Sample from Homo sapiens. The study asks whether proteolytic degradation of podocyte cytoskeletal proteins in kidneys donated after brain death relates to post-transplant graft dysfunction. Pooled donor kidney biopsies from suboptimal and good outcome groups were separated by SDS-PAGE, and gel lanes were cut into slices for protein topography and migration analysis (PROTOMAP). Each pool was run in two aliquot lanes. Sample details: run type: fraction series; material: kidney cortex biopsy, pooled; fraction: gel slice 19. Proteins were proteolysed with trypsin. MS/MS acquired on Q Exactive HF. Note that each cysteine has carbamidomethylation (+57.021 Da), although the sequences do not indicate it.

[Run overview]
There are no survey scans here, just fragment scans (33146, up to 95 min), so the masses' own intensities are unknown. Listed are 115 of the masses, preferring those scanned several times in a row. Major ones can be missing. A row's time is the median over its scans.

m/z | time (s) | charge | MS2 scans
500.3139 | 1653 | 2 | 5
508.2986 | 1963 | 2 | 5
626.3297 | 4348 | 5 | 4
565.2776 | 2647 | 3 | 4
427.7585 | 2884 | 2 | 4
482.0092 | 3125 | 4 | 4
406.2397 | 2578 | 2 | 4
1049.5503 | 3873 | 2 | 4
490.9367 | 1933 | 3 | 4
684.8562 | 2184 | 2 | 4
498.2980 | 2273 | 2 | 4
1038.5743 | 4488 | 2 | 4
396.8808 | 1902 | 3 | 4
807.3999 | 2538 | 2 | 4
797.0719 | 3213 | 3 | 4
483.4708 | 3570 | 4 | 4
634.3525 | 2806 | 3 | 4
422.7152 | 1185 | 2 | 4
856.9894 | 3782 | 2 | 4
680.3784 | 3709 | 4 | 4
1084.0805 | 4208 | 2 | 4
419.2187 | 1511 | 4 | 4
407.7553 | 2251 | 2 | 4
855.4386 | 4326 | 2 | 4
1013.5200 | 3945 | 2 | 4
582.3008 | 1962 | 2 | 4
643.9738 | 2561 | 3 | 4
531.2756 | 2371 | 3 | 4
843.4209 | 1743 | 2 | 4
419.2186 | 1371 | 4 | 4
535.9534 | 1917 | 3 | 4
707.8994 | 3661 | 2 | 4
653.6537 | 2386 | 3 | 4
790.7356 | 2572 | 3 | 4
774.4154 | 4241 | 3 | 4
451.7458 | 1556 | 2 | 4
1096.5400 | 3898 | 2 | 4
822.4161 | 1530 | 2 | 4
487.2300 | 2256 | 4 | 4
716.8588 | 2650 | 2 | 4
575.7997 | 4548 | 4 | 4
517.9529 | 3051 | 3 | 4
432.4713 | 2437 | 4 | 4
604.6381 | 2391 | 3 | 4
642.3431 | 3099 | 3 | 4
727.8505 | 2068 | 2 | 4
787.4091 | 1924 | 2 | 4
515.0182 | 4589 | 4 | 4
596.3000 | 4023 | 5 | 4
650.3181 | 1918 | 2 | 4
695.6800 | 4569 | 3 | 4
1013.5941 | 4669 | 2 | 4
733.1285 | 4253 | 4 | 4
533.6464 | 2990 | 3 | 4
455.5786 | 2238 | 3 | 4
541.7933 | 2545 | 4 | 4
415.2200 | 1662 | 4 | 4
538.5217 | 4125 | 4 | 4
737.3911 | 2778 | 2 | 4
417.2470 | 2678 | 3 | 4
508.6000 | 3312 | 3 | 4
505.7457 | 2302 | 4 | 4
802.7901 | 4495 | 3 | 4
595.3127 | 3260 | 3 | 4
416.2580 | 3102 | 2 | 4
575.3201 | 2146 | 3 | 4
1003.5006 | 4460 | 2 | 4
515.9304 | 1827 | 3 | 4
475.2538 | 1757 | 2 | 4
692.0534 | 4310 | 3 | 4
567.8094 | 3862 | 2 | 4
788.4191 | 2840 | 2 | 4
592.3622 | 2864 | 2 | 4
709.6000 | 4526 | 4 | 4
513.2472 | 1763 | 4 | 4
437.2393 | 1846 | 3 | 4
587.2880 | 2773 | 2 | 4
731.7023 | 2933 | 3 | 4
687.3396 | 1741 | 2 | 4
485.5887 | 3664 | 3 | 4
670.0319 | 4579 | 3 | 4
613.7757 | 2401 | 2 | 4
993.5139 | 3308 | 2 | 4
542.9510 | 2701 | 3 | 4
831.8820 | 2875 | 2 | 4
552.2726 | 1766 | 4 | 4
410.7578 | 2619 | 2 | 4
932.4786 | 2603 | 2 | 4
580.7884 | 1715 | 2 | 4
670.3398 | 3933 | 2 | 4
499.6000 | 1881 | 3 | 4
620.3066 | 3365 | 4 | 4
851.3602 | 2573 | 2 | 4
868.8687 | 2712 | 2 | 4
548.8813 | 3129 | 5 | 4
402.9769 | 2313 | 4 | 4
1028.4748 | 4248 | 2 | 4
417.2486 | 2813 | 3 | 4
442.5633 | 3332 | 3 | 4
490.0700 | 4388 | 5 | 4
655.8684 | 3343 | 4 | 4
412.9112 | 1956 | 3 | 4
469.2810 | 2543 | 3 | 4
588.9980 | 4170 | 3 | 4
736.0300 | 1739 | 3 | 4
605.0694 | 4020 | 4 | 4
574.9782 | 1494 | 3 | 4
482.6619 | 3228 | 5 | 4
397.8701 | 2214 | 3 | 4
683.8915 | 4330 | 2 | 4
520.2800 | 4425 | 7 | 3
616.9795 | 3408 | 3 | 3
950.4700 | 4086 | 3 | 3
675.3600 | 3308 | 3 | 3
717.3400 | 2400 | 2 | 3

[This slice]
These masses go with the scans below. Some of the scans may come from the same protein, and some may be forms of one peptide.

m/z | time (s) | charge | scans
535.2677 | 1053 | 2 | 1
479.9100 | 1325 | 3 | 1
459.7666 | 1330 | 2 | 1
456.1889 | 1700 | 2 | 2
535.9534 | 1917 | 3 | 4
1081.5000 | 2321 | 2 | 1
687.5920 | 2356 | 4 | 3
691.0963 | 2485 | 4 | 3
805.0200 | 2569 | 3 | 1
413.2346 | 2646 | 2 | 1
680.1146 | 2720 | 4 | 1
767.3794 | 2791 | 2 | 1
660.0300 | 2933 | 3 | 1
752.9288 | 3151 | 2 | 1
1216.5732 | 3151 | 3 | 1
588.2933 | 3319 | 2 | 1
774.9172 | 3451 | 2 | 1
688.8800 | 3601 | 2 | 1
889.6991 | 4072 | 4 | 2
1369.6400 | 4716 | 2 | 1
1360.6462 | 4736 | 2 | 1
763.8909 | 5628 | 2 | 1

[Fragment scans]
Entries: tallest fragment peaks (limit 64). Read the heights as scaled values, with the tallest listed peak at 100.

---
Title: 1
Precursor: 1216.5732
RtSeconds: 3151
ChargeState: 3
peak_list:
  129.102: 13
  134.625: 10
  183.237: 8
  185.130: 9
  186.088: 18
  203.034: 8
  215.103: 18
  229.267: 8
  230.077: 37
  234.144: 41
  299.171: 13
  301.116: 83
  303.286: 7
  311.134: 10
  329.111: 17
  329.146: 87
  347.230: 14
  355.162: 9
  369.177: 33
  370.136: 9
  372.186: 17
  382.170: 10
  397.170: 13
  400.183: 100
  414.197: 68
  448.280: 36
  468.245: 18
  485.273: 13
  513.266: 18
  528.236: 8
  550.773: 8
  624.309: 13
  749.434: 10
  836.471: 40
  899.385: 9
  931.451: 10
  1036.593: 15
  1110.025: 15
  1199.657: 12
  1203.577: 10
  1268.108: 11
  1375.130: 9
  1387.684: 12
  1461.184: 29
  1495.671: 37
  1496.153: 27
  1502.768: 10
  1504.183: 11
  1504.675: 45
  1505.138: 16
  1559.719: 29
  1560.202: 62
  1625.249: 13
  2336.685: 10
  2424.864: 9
Best candidate: VDNALQSGNSQESVTEQDS[Formyl]KDSTYSLSSTLTLSK, 15% / VDNALQSGNSQESVT[Formyl]EQDSKDSTYSLSSTLTLSK, 10%
Positional isomers that this scan does not fully resolve.
Source protein: Immunoglobulin kappa light chain (P0DOX7) (or a close relative), if the peptide is right
Explained peaks (best match):
y2	234.144
y3	347.230
y4	448.280
y7	749.434
y8	836.471
y10	1036.593
y11	1199.657
y14	1502.768
y20++	1110.025
y25++	1375.130
y28++	1504.183
b2	215.103
b3	329.146
b4	400.183
b5	513.266
y1-H2O	129.102
y28-NH3++	1495.671
y29-NH3++	1559.719
b3-H2O	311.134
b4-H2O	382.170
b6-NH3	624.309
a4	372.186
a5	485.273
internal AL	185.130
internal NA	186.088
internal DN	230.077
internal NAL	299.171
internal DNA	301.116
internal DNAL	414.197

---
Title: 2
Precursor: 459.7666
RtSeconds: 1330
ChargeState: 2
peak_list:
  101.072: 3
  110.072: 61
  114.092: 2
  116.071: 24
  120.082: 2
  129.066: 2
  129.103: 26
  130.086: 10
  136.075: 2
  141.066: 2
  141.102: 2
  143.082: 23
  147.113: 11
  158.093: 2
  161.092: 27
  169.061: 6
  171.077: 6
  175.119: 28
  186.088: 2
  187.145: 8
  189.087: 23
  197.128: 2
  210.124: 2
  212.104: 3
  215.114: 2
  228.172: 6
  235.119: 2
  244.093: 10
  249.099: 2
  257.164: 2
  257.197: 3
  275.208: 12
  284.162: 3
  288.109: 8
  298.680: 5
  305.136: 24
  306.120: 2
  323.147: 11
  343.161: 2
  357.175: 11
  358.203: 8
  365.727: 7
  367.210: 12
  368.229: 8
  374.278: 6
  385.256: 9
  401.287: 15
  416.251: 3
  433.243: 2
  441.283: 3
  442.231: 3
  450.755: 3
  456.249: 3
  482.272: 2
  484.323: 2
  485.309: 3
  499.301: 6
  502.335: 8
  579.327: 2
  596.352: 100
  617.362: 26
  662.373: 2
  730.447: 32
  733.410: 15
Best candidate: STLDQVKK, 99%
Source protein: Zinc finger matrin-type protein 2 (ZMAT2, Q96NC0)
Explained peaks:
y1	147.113
y2	275.208
y3	374.278
y4	502.335
y5	617.362
y6	730.447
y6++	365.727
y7++	416.251
b2	189.087
y1-H2O	129.103
y1-NH3	130.086
y2-H2O	257.197
y4-H2O	484.323
y4-NH3	485.309
b2-H2O	171.077
b3-H2O	284.162
a2	161.092
internal DQV	343.161
internal LDQ	357.175
internal LDQV	456.249
Imm-Q	101.072

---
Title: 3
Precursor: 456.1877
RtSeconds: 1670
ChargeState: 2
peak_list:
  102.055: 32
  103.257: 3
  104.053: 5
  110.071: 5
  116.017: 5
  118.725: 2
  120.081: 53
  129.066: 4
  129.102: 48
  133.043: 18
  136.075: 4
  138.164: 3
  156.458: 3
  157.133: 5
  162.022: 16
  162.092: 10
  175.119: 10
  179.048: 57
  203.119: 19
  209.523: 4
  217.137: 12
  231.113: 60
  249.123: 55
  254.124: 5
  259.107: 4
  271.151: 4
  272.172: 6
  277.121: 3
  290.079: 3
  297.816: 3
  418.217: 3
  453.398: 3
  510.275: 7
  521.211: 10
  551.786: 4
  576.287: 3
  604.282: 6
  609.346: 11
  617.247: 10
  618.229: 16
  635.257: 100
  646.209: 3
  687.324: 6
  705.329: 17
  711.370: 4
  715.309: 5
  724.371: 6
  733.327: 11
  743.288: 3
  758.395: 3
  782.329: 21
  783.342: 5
Best candidate: [Acetyl]-SFNRGEC, 85%
Source protein: Immunoglobulin kappa light chain (P0DOX7) (or a close relative)
Explained peaks:
y1	179.048
y4	521.211
y5	635.257
y6	782.329
b2	277.121
b5	604.282
b6	733.327
y2-H2O	290.079
y5-H2O	617.247
y5-NH3	618.229
b2-H2O	259.107
b6-H2O	715.309
a1	102.055
a2	249.123
a5	576.287
a6	705.329
internal NR	271.151
internal FNR	418.217
Imm-F	120.081
Imm-C(cam)	133.043

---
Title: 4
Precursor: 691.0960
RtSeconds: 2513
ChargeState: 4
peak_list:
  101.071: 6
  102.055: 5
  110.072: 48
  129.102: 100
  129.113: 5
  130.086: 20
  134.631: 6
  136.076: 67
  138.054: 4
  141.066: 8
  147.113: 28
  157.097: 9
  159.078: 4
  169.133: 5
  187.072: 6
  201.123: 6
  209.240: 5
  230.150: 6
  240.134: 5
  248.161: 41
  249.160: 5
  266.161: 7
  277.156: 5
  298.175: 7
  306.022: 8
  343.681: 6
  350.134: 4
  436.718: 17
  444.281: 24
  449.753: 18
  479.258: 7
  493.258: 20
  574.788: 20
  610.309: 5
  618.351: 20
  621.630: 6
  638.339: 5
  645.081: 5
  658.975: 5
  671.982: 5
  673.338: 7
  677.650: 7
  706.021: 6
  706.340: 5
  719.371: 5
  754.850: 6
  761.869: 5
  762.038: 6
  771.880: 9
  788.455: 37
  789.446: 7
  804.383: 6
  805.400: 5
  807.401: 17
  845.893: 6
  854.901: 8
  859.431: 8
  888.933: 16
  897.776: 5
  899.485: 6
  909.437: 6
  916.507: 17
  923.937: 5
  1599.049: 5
Best candidate: not identified

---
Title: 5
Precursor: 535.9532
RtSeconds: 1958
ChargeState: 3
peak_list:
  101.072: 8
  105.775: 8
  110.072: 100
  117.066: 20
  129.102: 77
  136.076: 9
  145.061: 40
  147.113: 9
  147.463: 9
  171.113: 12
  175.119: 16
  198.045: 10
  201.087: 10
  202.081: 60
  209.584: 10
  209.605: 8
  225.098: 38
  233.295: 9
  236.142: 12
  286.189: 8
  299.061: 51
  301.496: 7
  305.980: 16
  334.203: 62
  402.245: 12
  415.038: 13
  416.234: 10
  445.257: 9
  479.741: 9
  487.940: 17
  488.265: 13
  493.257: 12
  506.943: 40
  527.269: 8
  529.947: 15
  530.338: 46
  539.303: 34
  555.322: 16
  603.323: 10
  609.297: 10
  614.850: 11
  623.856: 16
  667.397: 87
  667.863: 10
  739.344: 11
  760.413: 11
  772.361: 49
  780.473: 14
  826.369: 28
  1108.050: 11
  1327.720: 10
Best candidate: SGGASHSELIHNLRK, 99%
Source protein: Protein-L-isoaspartate(D-aspartate) O-methyltransferase (PCMT1, P22061)
Explained peaks:
y1	147.113
y4	530.338
y5	667.397
y5++	334.203
y6	780.473
y9++	555.322
y10++	623.856
y14+++	506.943
b2	145.061
b3	202.081
b9	826.369
y1-H2O	129.102
y2-NH3	286.189
y10-H2O++	614.850
a2	117.066
parent-H2O+++	529.947
internal SH	225.098
Imm-H	110.072

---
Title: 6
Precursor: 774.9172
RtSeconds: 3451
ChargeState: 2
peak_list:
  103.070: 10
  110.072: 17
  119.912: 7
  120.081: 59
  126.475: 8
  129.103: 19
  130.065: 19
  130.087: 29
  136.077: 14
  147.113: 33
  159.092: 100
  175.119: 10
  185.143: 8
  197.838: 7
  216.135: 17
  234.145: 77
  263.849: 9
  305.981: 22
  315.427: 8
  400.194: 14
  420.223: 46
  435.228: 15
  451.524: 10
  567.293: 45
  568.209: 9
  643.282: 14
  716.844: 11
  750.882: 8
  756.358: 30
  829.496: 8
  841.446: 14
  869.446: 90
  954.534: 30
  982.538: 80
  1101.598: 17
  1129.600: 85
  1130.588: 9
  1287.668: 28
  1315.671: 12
Best candidate: RQDNEILIFWSK, 90%
Source protein: C-reactive protein (CRP, P02741)
Explained peaks:
y1	147.113
y2	234.145
y3	420.223
y4	567.293
b3	400.194
b5	643.282
b6	756.358
b7	869.446
b7++	435.228
b8	982.538
b9	1129.600
b10	1315.671
y1-H2O	129.103
y1-NH3	130.087
y2-H2O	216.135
a8	954.534
a9	1101.598
Imm-F	120.081
Imm-W	159.092

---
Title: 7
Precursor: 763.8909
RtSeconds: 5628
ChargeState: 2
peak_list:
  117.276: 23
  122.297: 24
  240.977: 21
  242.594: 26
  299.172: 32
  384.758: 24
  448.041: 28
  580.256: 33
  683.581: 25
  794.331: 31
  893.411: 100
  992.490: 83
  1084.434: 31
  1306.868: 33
Best candidate: GLQVHVVVDACSSR, 90%
Source protein: Isochorismatase domain-containing protein 2 (ISOC2, Q96AB3)
Explained peaks:
y5	580.256
y7	794.331
y8	893.411
y9	992.490
b3	299.172

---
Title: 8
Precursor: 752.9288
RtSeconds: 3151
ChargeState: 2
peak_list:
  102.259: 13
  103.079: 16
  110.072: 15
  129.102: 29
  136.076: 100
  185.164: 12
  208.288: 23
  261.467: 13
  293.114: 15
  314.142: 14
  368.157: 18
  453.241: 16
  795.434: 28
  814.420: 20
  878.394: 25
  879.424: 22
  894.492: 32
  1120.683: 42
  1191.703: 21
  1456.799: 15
Best candidate: GANAALLVYDITRK, 90%
Source protein: Ras-related protein Rab-17 (RAB17, Q9H0T7)
Explained peaks:
y6	795.434
y7	894.492
y9	1120.683
y10	1191.703
b4	314.142
y1-H2O	129.102
b5-NH3	368.157
Imm-Y	136.076

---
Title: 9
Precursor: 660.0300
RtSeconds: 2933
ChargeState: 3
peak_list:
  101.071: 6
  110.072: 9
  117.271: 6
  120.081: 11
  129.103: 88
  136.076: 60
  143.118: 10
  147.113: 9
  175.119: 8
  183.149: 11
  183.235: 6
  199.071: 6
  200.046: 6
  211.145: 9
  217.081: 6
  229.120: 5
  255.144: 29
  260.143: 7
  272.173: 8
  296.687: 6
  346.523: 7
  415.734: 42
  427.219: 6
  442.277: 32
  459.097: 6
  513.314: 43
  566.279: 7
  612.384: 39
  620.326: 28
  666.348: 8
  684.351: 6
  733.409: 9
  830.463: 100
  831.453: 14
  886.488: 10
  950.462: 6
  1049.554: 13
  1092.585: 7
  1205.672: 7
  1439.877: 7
Best candidate: MKPLM[Oxidation]GVIYVPLTDKEK, 90% / M[Oxidation]KPLMGVIYVPLTDKEK, 5%
Positional isomers that this scan does not fully resolve.
Source protein: Protein-L-isoaspartate(D-aspartate) O-methyltransferase (PCMT1, P22061)
Explained peaks (best match):
y1	147.113
y5	620.326
y6	733.409
y7	830.463
y7++	415.734
y9	1092.585
y10	1205.672
b2	260.143
b8	886.488
b9	1049.554
y1-H2O	129.103
internal PL-CO	183.149
internal TD-H2O	199.071
internal PL	211.145
internal TD	217.081
internal PLTD	427.219
Imm-Y	136.076

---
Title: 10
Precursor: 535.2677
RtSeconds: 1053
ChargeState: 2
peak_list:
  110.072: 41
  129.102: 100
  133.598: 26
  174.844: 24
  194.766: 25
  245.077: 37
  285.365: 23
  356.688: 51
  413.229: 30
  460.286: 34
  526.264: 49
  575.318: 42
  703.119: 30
Best candidate: EDIHDKNAK, 99%
Source protein: Epithelial membrane protein 2 (EMP2, P54851)
Explained peaks:
y4	460.286
y5	575.318
y6++	356.688
y7++	413.229
b2	245.077
y1-H2O	129.102
parent-H2O++	526.264
Imm-H	110.072

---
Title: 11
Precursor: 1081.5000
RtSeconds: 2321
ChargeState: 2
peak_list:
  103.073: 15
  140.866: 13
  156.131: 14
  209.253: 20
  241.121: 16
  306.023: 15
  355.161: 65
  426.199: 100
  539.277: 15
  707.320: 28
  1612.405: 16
Best candidate: [Delta:H(2)C(2)]-VDNALQSGNSQESVTEQDSK, 40%
Source protein: Immunoglobulin kappa light chain (P0DOX7) (or a close relative), if the peptide is right
Explained peaks:
y6	707.320
b2	241.121
b3	355.161
b4	426.199
b5	539.277

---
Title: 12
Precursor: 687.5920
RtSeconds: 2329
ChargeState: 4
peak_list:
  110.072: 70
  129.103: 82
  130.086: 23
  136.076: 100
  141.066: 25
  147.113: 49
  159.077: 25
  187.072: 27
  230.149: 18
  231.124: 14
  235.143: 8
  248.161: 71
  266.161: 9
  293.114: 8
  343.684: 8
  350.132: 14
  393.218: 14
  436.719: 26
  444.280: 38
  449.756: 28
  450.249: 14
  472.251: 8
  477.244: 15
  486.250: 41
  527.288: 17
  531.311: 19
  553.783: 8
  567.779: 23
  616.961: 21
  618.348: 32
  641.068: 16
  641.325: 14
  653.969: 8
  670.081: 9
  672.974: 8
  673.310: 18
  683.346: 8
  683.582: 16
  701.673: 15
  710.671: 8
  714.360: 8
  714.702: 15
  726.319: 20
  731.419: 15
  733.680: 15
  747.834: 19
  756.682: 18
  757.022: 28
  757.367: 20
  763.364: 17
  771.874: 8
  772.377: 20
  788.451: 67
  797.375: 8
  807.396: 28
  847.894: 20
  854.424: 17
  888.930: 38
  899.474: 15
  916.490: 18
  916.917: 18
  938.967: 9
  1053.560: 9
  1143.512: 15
Best candidate: ADYEKHKVYACEVTHQGLSSPVTK, 99%
Source protein: Immunoglobulin kappa light chain (P0DOX7) (or a close relative)
Explained peaks:
y1	147.113
y2	248.161
y4	444.280
y5	531.311
y5++	266.161
y6	618.348
y7	731.419
y8	788.451
y10	1053.560
y10++	527.288
y14++	771.874
y15++	807.396
y16++	888.930
y19+++	714.360
y22+++	854.424
b2	187.072
b3	350.132
b7++	436.719
b8++	486.250
b9++	567.779
b12++	747.834
b13++	797.375
b14++	847.894
b16+++	653.969
b17+++	672.974
b18+++	710.671
y1-H2O	129.103
y1-NH3	130.086
y2-H2O	230.149
y9-NH3	899.474
y9-H2O++	449.756
y9-NH3++	450.249
y14-NH3++	763.364
b6-H2O	726.319
b8-H2O++	477.244
b20-H2O++	1143.512
a2	159.077
parent-NH3++++	683.346
internal YE	293.114
Imm-H	110.072
Imm-Y	136.076
b17+++ M+1	673.310

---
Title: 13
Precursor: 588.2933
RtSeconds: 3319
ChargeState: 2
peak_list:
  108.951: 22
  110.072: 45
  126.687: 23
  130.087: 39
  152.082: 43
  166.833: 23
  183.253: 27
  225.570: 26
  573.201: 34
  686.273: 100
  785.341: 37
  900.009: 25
Best candidate: [Acetyl]-HDDYLVMLK, 30%
Source protein: RNA transcription, translation and transport factor protein (RTRAF, Q9Y224), if the peptide is right
Explained peaks:
b4	573.201
b5	686.273
b6	785.341
y1-NH3	130.087
a1	152.082
Imm-H	110.072

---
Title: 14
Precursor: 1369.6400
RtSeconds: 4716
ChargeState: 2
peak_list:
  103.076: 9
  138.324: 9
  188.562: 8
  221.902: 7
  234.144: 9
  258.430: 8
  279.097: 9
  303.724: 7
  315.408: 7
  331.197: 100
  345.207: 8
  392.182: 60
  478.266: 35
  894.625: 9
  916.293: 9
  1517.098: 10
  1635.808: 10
Best candidate: YIDYLM[Oxidation]TWVQDQLDDETLFPSK at M+2, 40% / YIDYLMTW[Oxidation]VQDQLDDETLFPSK at M+2, 5%
Positional isomers that this scan does not fully resolve.
Source protein: MOB kinase activator 1A (MOB1A, Q9H8S9) (or a close relative), if the peptide is right
Explained peaks (best match):
y2	234.144
y3	331.197
y4	478.266
b3	392.182
internal DY	279.097

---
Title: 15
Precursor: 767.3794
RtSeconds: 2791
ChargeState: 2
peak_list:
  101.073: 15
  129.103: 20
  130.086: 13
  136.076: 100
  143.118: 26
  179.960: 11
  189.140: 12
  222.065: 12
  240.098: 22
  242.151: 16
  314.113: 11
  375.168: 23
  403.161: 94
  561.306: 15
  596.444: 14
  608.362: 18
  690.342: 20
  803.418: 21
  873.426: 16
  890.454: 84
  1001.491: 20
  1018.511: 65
Best candidate: [Gln->pyro-Glu]-QQYLQSIEEREK, 99%
Source protein: Succinate dehydrogenase [ubiquinone] iron-sulfur subunit, mitochondrial (SDHB, P21912)
Explained peaks:
y4	561.306
y5	690.342
y6	803.418
y7	890.454
y8	1018.511
b2	240.098
b3	403.161
y1-H2O	129.103
y1-NH3	130.086
y7-NH3	873.426
y8-NH3	1001.491
a3	375.168
internal LQ	242.151
Imm-Y	136.076

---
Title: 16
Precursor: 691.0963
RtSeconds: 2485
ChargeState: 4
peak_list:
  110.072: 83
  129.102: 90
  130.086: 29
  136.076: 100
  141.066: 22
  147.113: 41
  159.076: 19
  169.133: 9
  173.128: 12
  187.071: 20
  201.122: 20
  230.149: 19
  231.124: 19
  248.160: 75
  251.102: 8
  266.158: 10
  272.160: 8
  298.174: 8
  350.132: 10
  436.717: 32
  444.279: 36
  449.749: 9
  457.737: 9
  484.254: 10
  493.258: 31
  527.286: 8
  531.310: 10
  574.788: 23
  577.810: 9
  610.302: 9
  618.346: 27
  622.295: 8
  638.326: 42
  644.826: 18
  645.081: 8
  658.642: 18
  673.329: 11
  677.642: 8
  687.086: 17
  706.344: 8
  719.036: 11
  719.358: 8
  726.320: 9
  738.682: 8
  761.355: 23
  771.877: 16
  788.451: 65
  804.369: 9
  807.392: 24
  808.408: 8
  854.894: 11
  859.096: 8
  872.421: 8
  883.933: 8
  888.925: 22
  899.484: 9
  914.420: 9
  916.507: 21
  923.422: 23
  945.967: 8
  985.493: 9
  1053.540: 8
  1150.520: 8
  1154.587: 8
Best candidate: unidentified

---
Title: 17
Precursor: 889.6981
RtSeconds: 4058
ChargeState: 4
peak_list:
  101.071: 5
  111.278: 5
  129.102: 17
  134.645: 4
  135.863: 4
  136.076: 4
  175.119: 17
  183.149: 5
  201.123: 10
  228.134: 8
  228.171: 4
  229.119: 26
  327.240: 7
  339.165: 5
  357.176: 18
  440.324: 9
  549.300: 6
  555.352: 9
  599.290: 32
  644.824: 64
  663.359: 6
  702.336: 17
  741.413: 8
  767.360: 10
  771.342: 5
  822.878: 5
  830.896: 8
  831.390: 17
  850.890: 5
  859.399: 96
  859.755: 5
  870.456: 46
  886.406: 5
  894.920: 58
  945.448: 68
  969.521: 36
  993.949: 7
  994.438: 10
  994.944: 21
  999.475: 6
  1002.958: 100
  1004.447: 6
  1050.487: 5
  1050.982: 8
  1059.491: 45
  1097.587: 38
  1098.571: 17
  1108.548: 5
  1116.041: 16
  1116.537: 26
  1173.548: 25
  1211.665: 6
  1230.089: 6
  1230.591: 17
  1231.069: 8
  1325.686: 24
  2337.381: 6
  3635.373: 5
Best candidate: KVVLDGEEVQIDILDTAGQEDYAAIRDNYFR, 99%
Source protein: Ras-related protein Ral-B (RALB, P11234) (or a close relative)
Explained peaks:
y1	175.119
y4	599.290
y10++	644.824
y11++	702.336
y13++	830.896
y14++	859.399
y15++	894.920
y16++	945.448
y17++	1002.958
y18++	1059.491
y19++	1116.041
y20++	1173.548
y21++	1230.089
b2	228.171
b3	327.240
b4	440.324
b5	555.352
b7	741.413
b8	870.456
b9	969.521
b10	1097.587
b10++	549.300
b12	1325.686
b12++	663.359
y9-NH3	1108.548
y14-NH3++	850.890
y15-NH3++	886.406
y17-H2O++	993.949
y17-NH3++	994.438
y18-H2O++	1050.487
y18-NH3++	1050.982
internal LD-CO	201.123
internal VQ	228.134
internal LD	229.119
internal EVQ-H2O	339.165
internal EVQ	357.176
Imm-Q	101.071
Imm-Y	136.076
y17-NH3++ M+1	994.944
y19++ M+1	1116.537
y21++ M+1	1230.591

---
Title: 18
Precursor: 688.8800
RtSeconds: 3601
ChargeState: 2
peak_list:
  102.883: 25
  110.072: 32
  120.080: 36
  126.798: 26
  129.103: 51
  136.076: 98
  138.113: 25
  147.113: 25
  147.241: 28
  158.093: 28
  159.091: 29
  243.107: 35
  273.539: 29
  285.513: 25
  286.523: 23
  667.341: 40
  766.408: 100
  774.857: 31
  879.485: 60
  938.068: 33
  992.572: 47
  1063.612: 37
Compared with scan 8, the neutral mass is about 128.10 Da lighter. Shifted by that mass: that scan's y6 to 667.341 (y5 here), y7 to 766.408 (y6 here), y9 to 992.572 (y8 here), y10 to 1063.612 (y9 here).
Best candidate: GANAALLVYDITR, 99%
Source protein: Ras-related protein Rab-17 (RAB17, Q9H0T7)
Explained peaks:
y5	667.341
y6	766.408
y7	879.485
y8	992.572
y9	1063.612
b3	243.107
y1-NH3	158.093
Imm-Y	136.076

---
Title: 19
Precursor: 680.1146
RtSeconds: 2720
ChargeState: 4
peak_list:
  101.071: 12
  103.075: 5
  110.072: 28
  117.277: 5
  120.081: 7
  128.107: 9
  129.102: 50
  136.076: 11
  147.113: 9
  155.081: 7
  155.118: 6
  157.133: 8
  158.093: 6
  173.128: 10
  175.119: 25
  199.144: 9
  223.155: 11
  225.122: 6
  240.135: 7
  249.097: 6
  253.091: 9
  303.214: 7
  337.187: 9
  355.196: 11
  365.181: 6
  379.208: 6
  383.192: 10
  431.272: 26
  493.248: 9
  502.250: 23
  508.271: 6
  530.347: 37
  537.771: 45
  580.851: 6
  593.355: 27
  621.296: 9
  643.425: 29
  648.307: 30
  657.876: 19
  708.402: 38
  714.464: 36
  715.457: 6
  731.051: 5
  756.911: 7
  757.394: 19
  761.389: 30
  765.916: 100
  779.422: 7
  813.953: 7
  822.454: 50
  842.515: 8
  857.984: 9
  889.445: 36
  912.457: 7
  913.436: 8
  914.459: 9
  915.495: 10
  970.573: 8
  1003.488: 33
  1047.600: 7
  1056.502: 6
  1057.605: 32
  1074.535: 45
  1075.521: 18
Best candidate: [Gln->pyro-Glu]-QASIQHIQNAIDTEKSQQALVQKR, 99%
Source protein: ATP synthase peripheral stalk subunit b, mitochondrial (ATP5PB, P24539)
Explained peaks:
y1	175.119
y2	303.214
y3	431.272
y4	530.347
y5	643.425
y6	714.464
y7	842.515
y8	970.573
y9	1057.605
y10++	593.355
y11++	657.876
y12++	708.402
y13++	765.916
y14++	822.454
y15++	857.984
b4	383.192
b6	648.307
b7	761.389
b8	889.445
b9	1003.488
b9++	502.250
b10	1074.535
b10++	537.771
y1-NH3	158.093
y13-H2O++	756.911
y13-NH3++	757.394
y14-NH3++	813.953
b4-H2O	365.181
b5-H2O	493.248
b10-H2O	1056.502
a2	155.081
a4	355.196
internal IQH	379.208
Imm-Q	101.071
Imm-H	110.072

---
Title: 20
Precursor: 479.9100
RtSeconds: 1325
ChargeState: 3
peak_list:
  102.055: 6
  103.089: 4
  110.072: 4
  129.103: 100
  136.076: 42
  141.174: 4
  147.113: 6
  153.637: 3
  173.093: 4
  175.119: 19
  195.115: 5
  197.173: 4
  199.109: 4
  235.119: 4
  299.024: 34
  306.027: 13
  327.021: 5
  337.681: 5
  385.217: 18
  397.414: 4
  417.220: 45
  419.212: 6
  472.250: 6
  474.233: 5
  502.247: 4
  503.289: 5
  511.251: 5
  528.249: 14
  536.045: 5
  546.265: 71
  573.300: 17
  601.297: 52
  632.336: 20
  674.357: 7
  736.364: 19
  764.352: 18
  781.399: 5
Best candidate: RLDSEYKEGGQR, 99%
Source protein: Transmembrane protein 19 (TMEM19, Q96HH6)
Explained peaks:
y1	175.119
y4	417.220
y5	546.265
y6	674.357
y6++	337.681
y7++	419.212
b3	385.217
b4	472.250
b5	601.297
b6	764.352
b8++	511.251
y5-H2O	528.249
b8-H2O++	502.247
a5	573.300
a6	736.364
parent-NH3+++	474.233
Imm-E	102.055
Imm-Y	136.076

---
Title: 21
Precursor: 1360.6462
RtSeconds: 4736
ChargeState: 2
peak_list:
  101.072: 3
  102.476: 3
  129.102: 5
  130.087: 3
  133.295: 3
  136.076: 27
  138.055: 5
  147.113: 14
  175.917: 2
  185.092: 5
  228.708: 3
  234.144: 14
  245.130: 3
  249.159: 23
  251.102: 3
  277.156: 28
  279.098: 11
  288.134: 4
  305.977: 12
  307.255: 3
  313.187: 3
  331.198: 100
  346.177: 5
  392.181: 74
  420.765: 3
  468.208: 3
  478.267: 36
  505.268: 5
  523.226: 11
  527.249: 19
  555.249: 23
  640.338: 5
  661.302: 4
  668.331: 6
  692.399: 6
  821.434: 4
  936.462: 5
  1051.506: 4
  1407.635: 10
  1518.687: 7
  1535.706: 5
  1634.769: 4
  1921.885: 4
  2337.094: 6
Best candidate: YIDYLMTWVQDQLDDETLFPSK, 99%
Source protein: MOB kinase activator 1A (MOB1A, Q9H8S9) (or a close relative)
Explained peaks:
y1	147.113
y2	234.144
y3	331.198
y4	478.267
y6	692.399
y7	821.434
y8	936.462
y9	1051.506
y13	1535.706
y14	1634.769
y16	1921.885
b2	277.156
b3	392.181
b4	555.249
b5	668.331
y1-H2O	129.102
y1-NH3	130.087
y3-H2O	313.187
y13-NH3	1518.687
a2	249.159
a4	527.249
a5	640.338
internal PS	185.092
internal LM	245.130
internal DY-CO	251.102
internal DY	279.098
internal TW	288.134
internal LMT	346.177
internal IDYL	505.268
Imm-Q	101.072
Imm-Y	136.076

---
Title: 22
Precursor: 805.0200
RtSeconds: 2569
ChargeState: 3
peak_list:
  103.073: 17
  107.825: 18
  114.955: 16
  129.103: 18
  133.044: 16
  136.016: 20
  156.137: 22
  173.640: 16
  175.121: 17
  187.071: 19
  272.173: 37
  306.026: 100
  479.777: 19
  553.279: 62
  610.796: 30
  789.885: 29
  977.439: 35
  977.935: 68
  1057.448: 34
Best candidate: EGICGSCAMNIN[Deamidated]GGNTLACTRR, 85%
Source protein: Succinate dehydrogenase [ubiquinone] iron-sulfur subunit, mitochondrial (SDHB, P21912)
Explained peaks:
y1	175.121
y10++	553.279
y11++	610.796
y14++	789.885
y18++	977.439
y19++	1057.448
b2	187.071
Imm-C(cam)	133.044
y18++ M+1	977.935

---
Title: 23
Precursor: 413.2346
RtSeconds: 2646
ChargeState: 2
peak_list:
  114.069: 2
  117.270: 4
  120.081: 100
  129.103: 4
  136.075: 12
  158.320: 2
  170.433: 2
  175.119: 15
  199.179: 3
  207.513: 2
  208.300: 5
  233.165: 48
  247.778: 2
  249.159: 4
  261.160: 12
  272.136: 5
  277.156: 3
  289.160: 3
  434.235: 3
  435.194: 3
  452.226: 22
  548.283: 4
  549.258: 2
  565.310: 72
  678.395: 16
Best candidate: unassigned

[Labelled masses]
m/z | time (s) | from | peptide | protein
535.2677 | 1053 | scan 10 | EDIHDKNAK | EMP2
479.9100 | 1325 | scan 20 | RLDSEYKEGGQR | TMEM19
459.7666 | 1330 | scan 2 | STLDQVKK | ZMAT2
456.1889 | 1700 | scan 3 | [Acetyl]-SFNRGEC | Immunoglobulin kappa light chain (P0DOX7) (or a close relative)
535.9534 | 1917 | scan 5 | SGGASHSELIHNLRK | PCMT1
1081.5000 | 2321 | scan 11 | [Delta:H(2)C(2)]-VDNALQSGNSQESVTEQDSK (only a guess) | Immunoglobulin kappa light chain (P0DOX7) (or a close relative), if the peptide is right
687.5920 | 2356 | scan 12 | ADYEKHKVYACEVTHQGLSSPVTK | Immunoglobulin kappa light chain (P0DOX7) (or a close relative)
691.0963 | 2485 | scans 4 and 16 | no label | -
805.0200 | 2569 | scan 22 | EGICGSCAMNIN[Deamidated]GGNTLACTRR | SDHB
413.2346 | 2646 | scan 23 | no label | -
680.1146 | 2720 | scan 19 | [Gln->pyro-Glu]-QASIQHIQNAIDTEKSQQALVQKR | ATP5PB
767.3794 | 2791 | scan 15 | [Gln->pyro-Glu]-QQYLQSIEEREK | SDHB
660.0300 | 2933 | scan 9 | MKPLM[Oxidation]GVIYVPLTDKEK (site uncertain) | PCMT1
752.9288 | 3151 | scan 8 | GANAALLVYDITRK | RAB17
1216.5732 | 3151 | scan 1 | VDNALQSGNSQESVTEQDS[Formyl]KDSTYSLSSTLTLSK (only a guess) | Immunoglobulin kappa light chain (P0DOX7) (or a close relative), if the peptide is right
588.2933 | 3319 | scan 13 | [Acetyl]-HDDYLVMLK (only a guess) | RTRAF, if the peptide is right
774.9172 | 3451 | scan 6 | RQDNEILIFWSK | CRP
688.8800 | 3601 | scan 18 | GANAALLVYDITR | RAB17
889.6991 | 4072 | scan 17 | KVVLDGEEVQIDILDTAGQEDYAAIRDNYFR | RALB (or a close relative)
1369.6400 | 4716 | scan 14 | YIDYLM[Oxidation]TWVQDQLDDETLFPSK at M+2 (only a guess) | MOB1A (or a close relative), if the peptide is right
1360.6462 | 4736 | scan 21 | YIDYLMTWVQDQLDDETLFPSK | MOB1A (or a close relative)
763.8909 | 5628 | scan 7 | GLQVHVVVDACSSR | ISOC2

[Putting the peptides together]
- Scans 3 and 12: 2 peptides of Immunoglobulin kappa light chain (P0DOX7). These scans cover residues 184-214 of its 214 residues. Each could also come from a close relative. Scans 1 and 11 may belong here too.
- Scans 5 and 9: 2 peptides of Protein-L-isoaspartate(D-aspartate) O-methyltransferase (PCMT1, P22061). These scans cover residues 5-19 and 205-221 of its 227 residues.
- Scans 8 and 18: 2 peptides of Ras-related protein Rab-17 (RAB17, Q9H0T7). These scans cover residues 90-103 of its 212 residues.
- Scans 15 and 22: 2 peptides of Succinate dehydrogenase [ubiquinone] iron-sulfur subunit, mitochondrial (SDHB, P21912). These scans cover residues 95-116 and 168-179 of its 280 residues.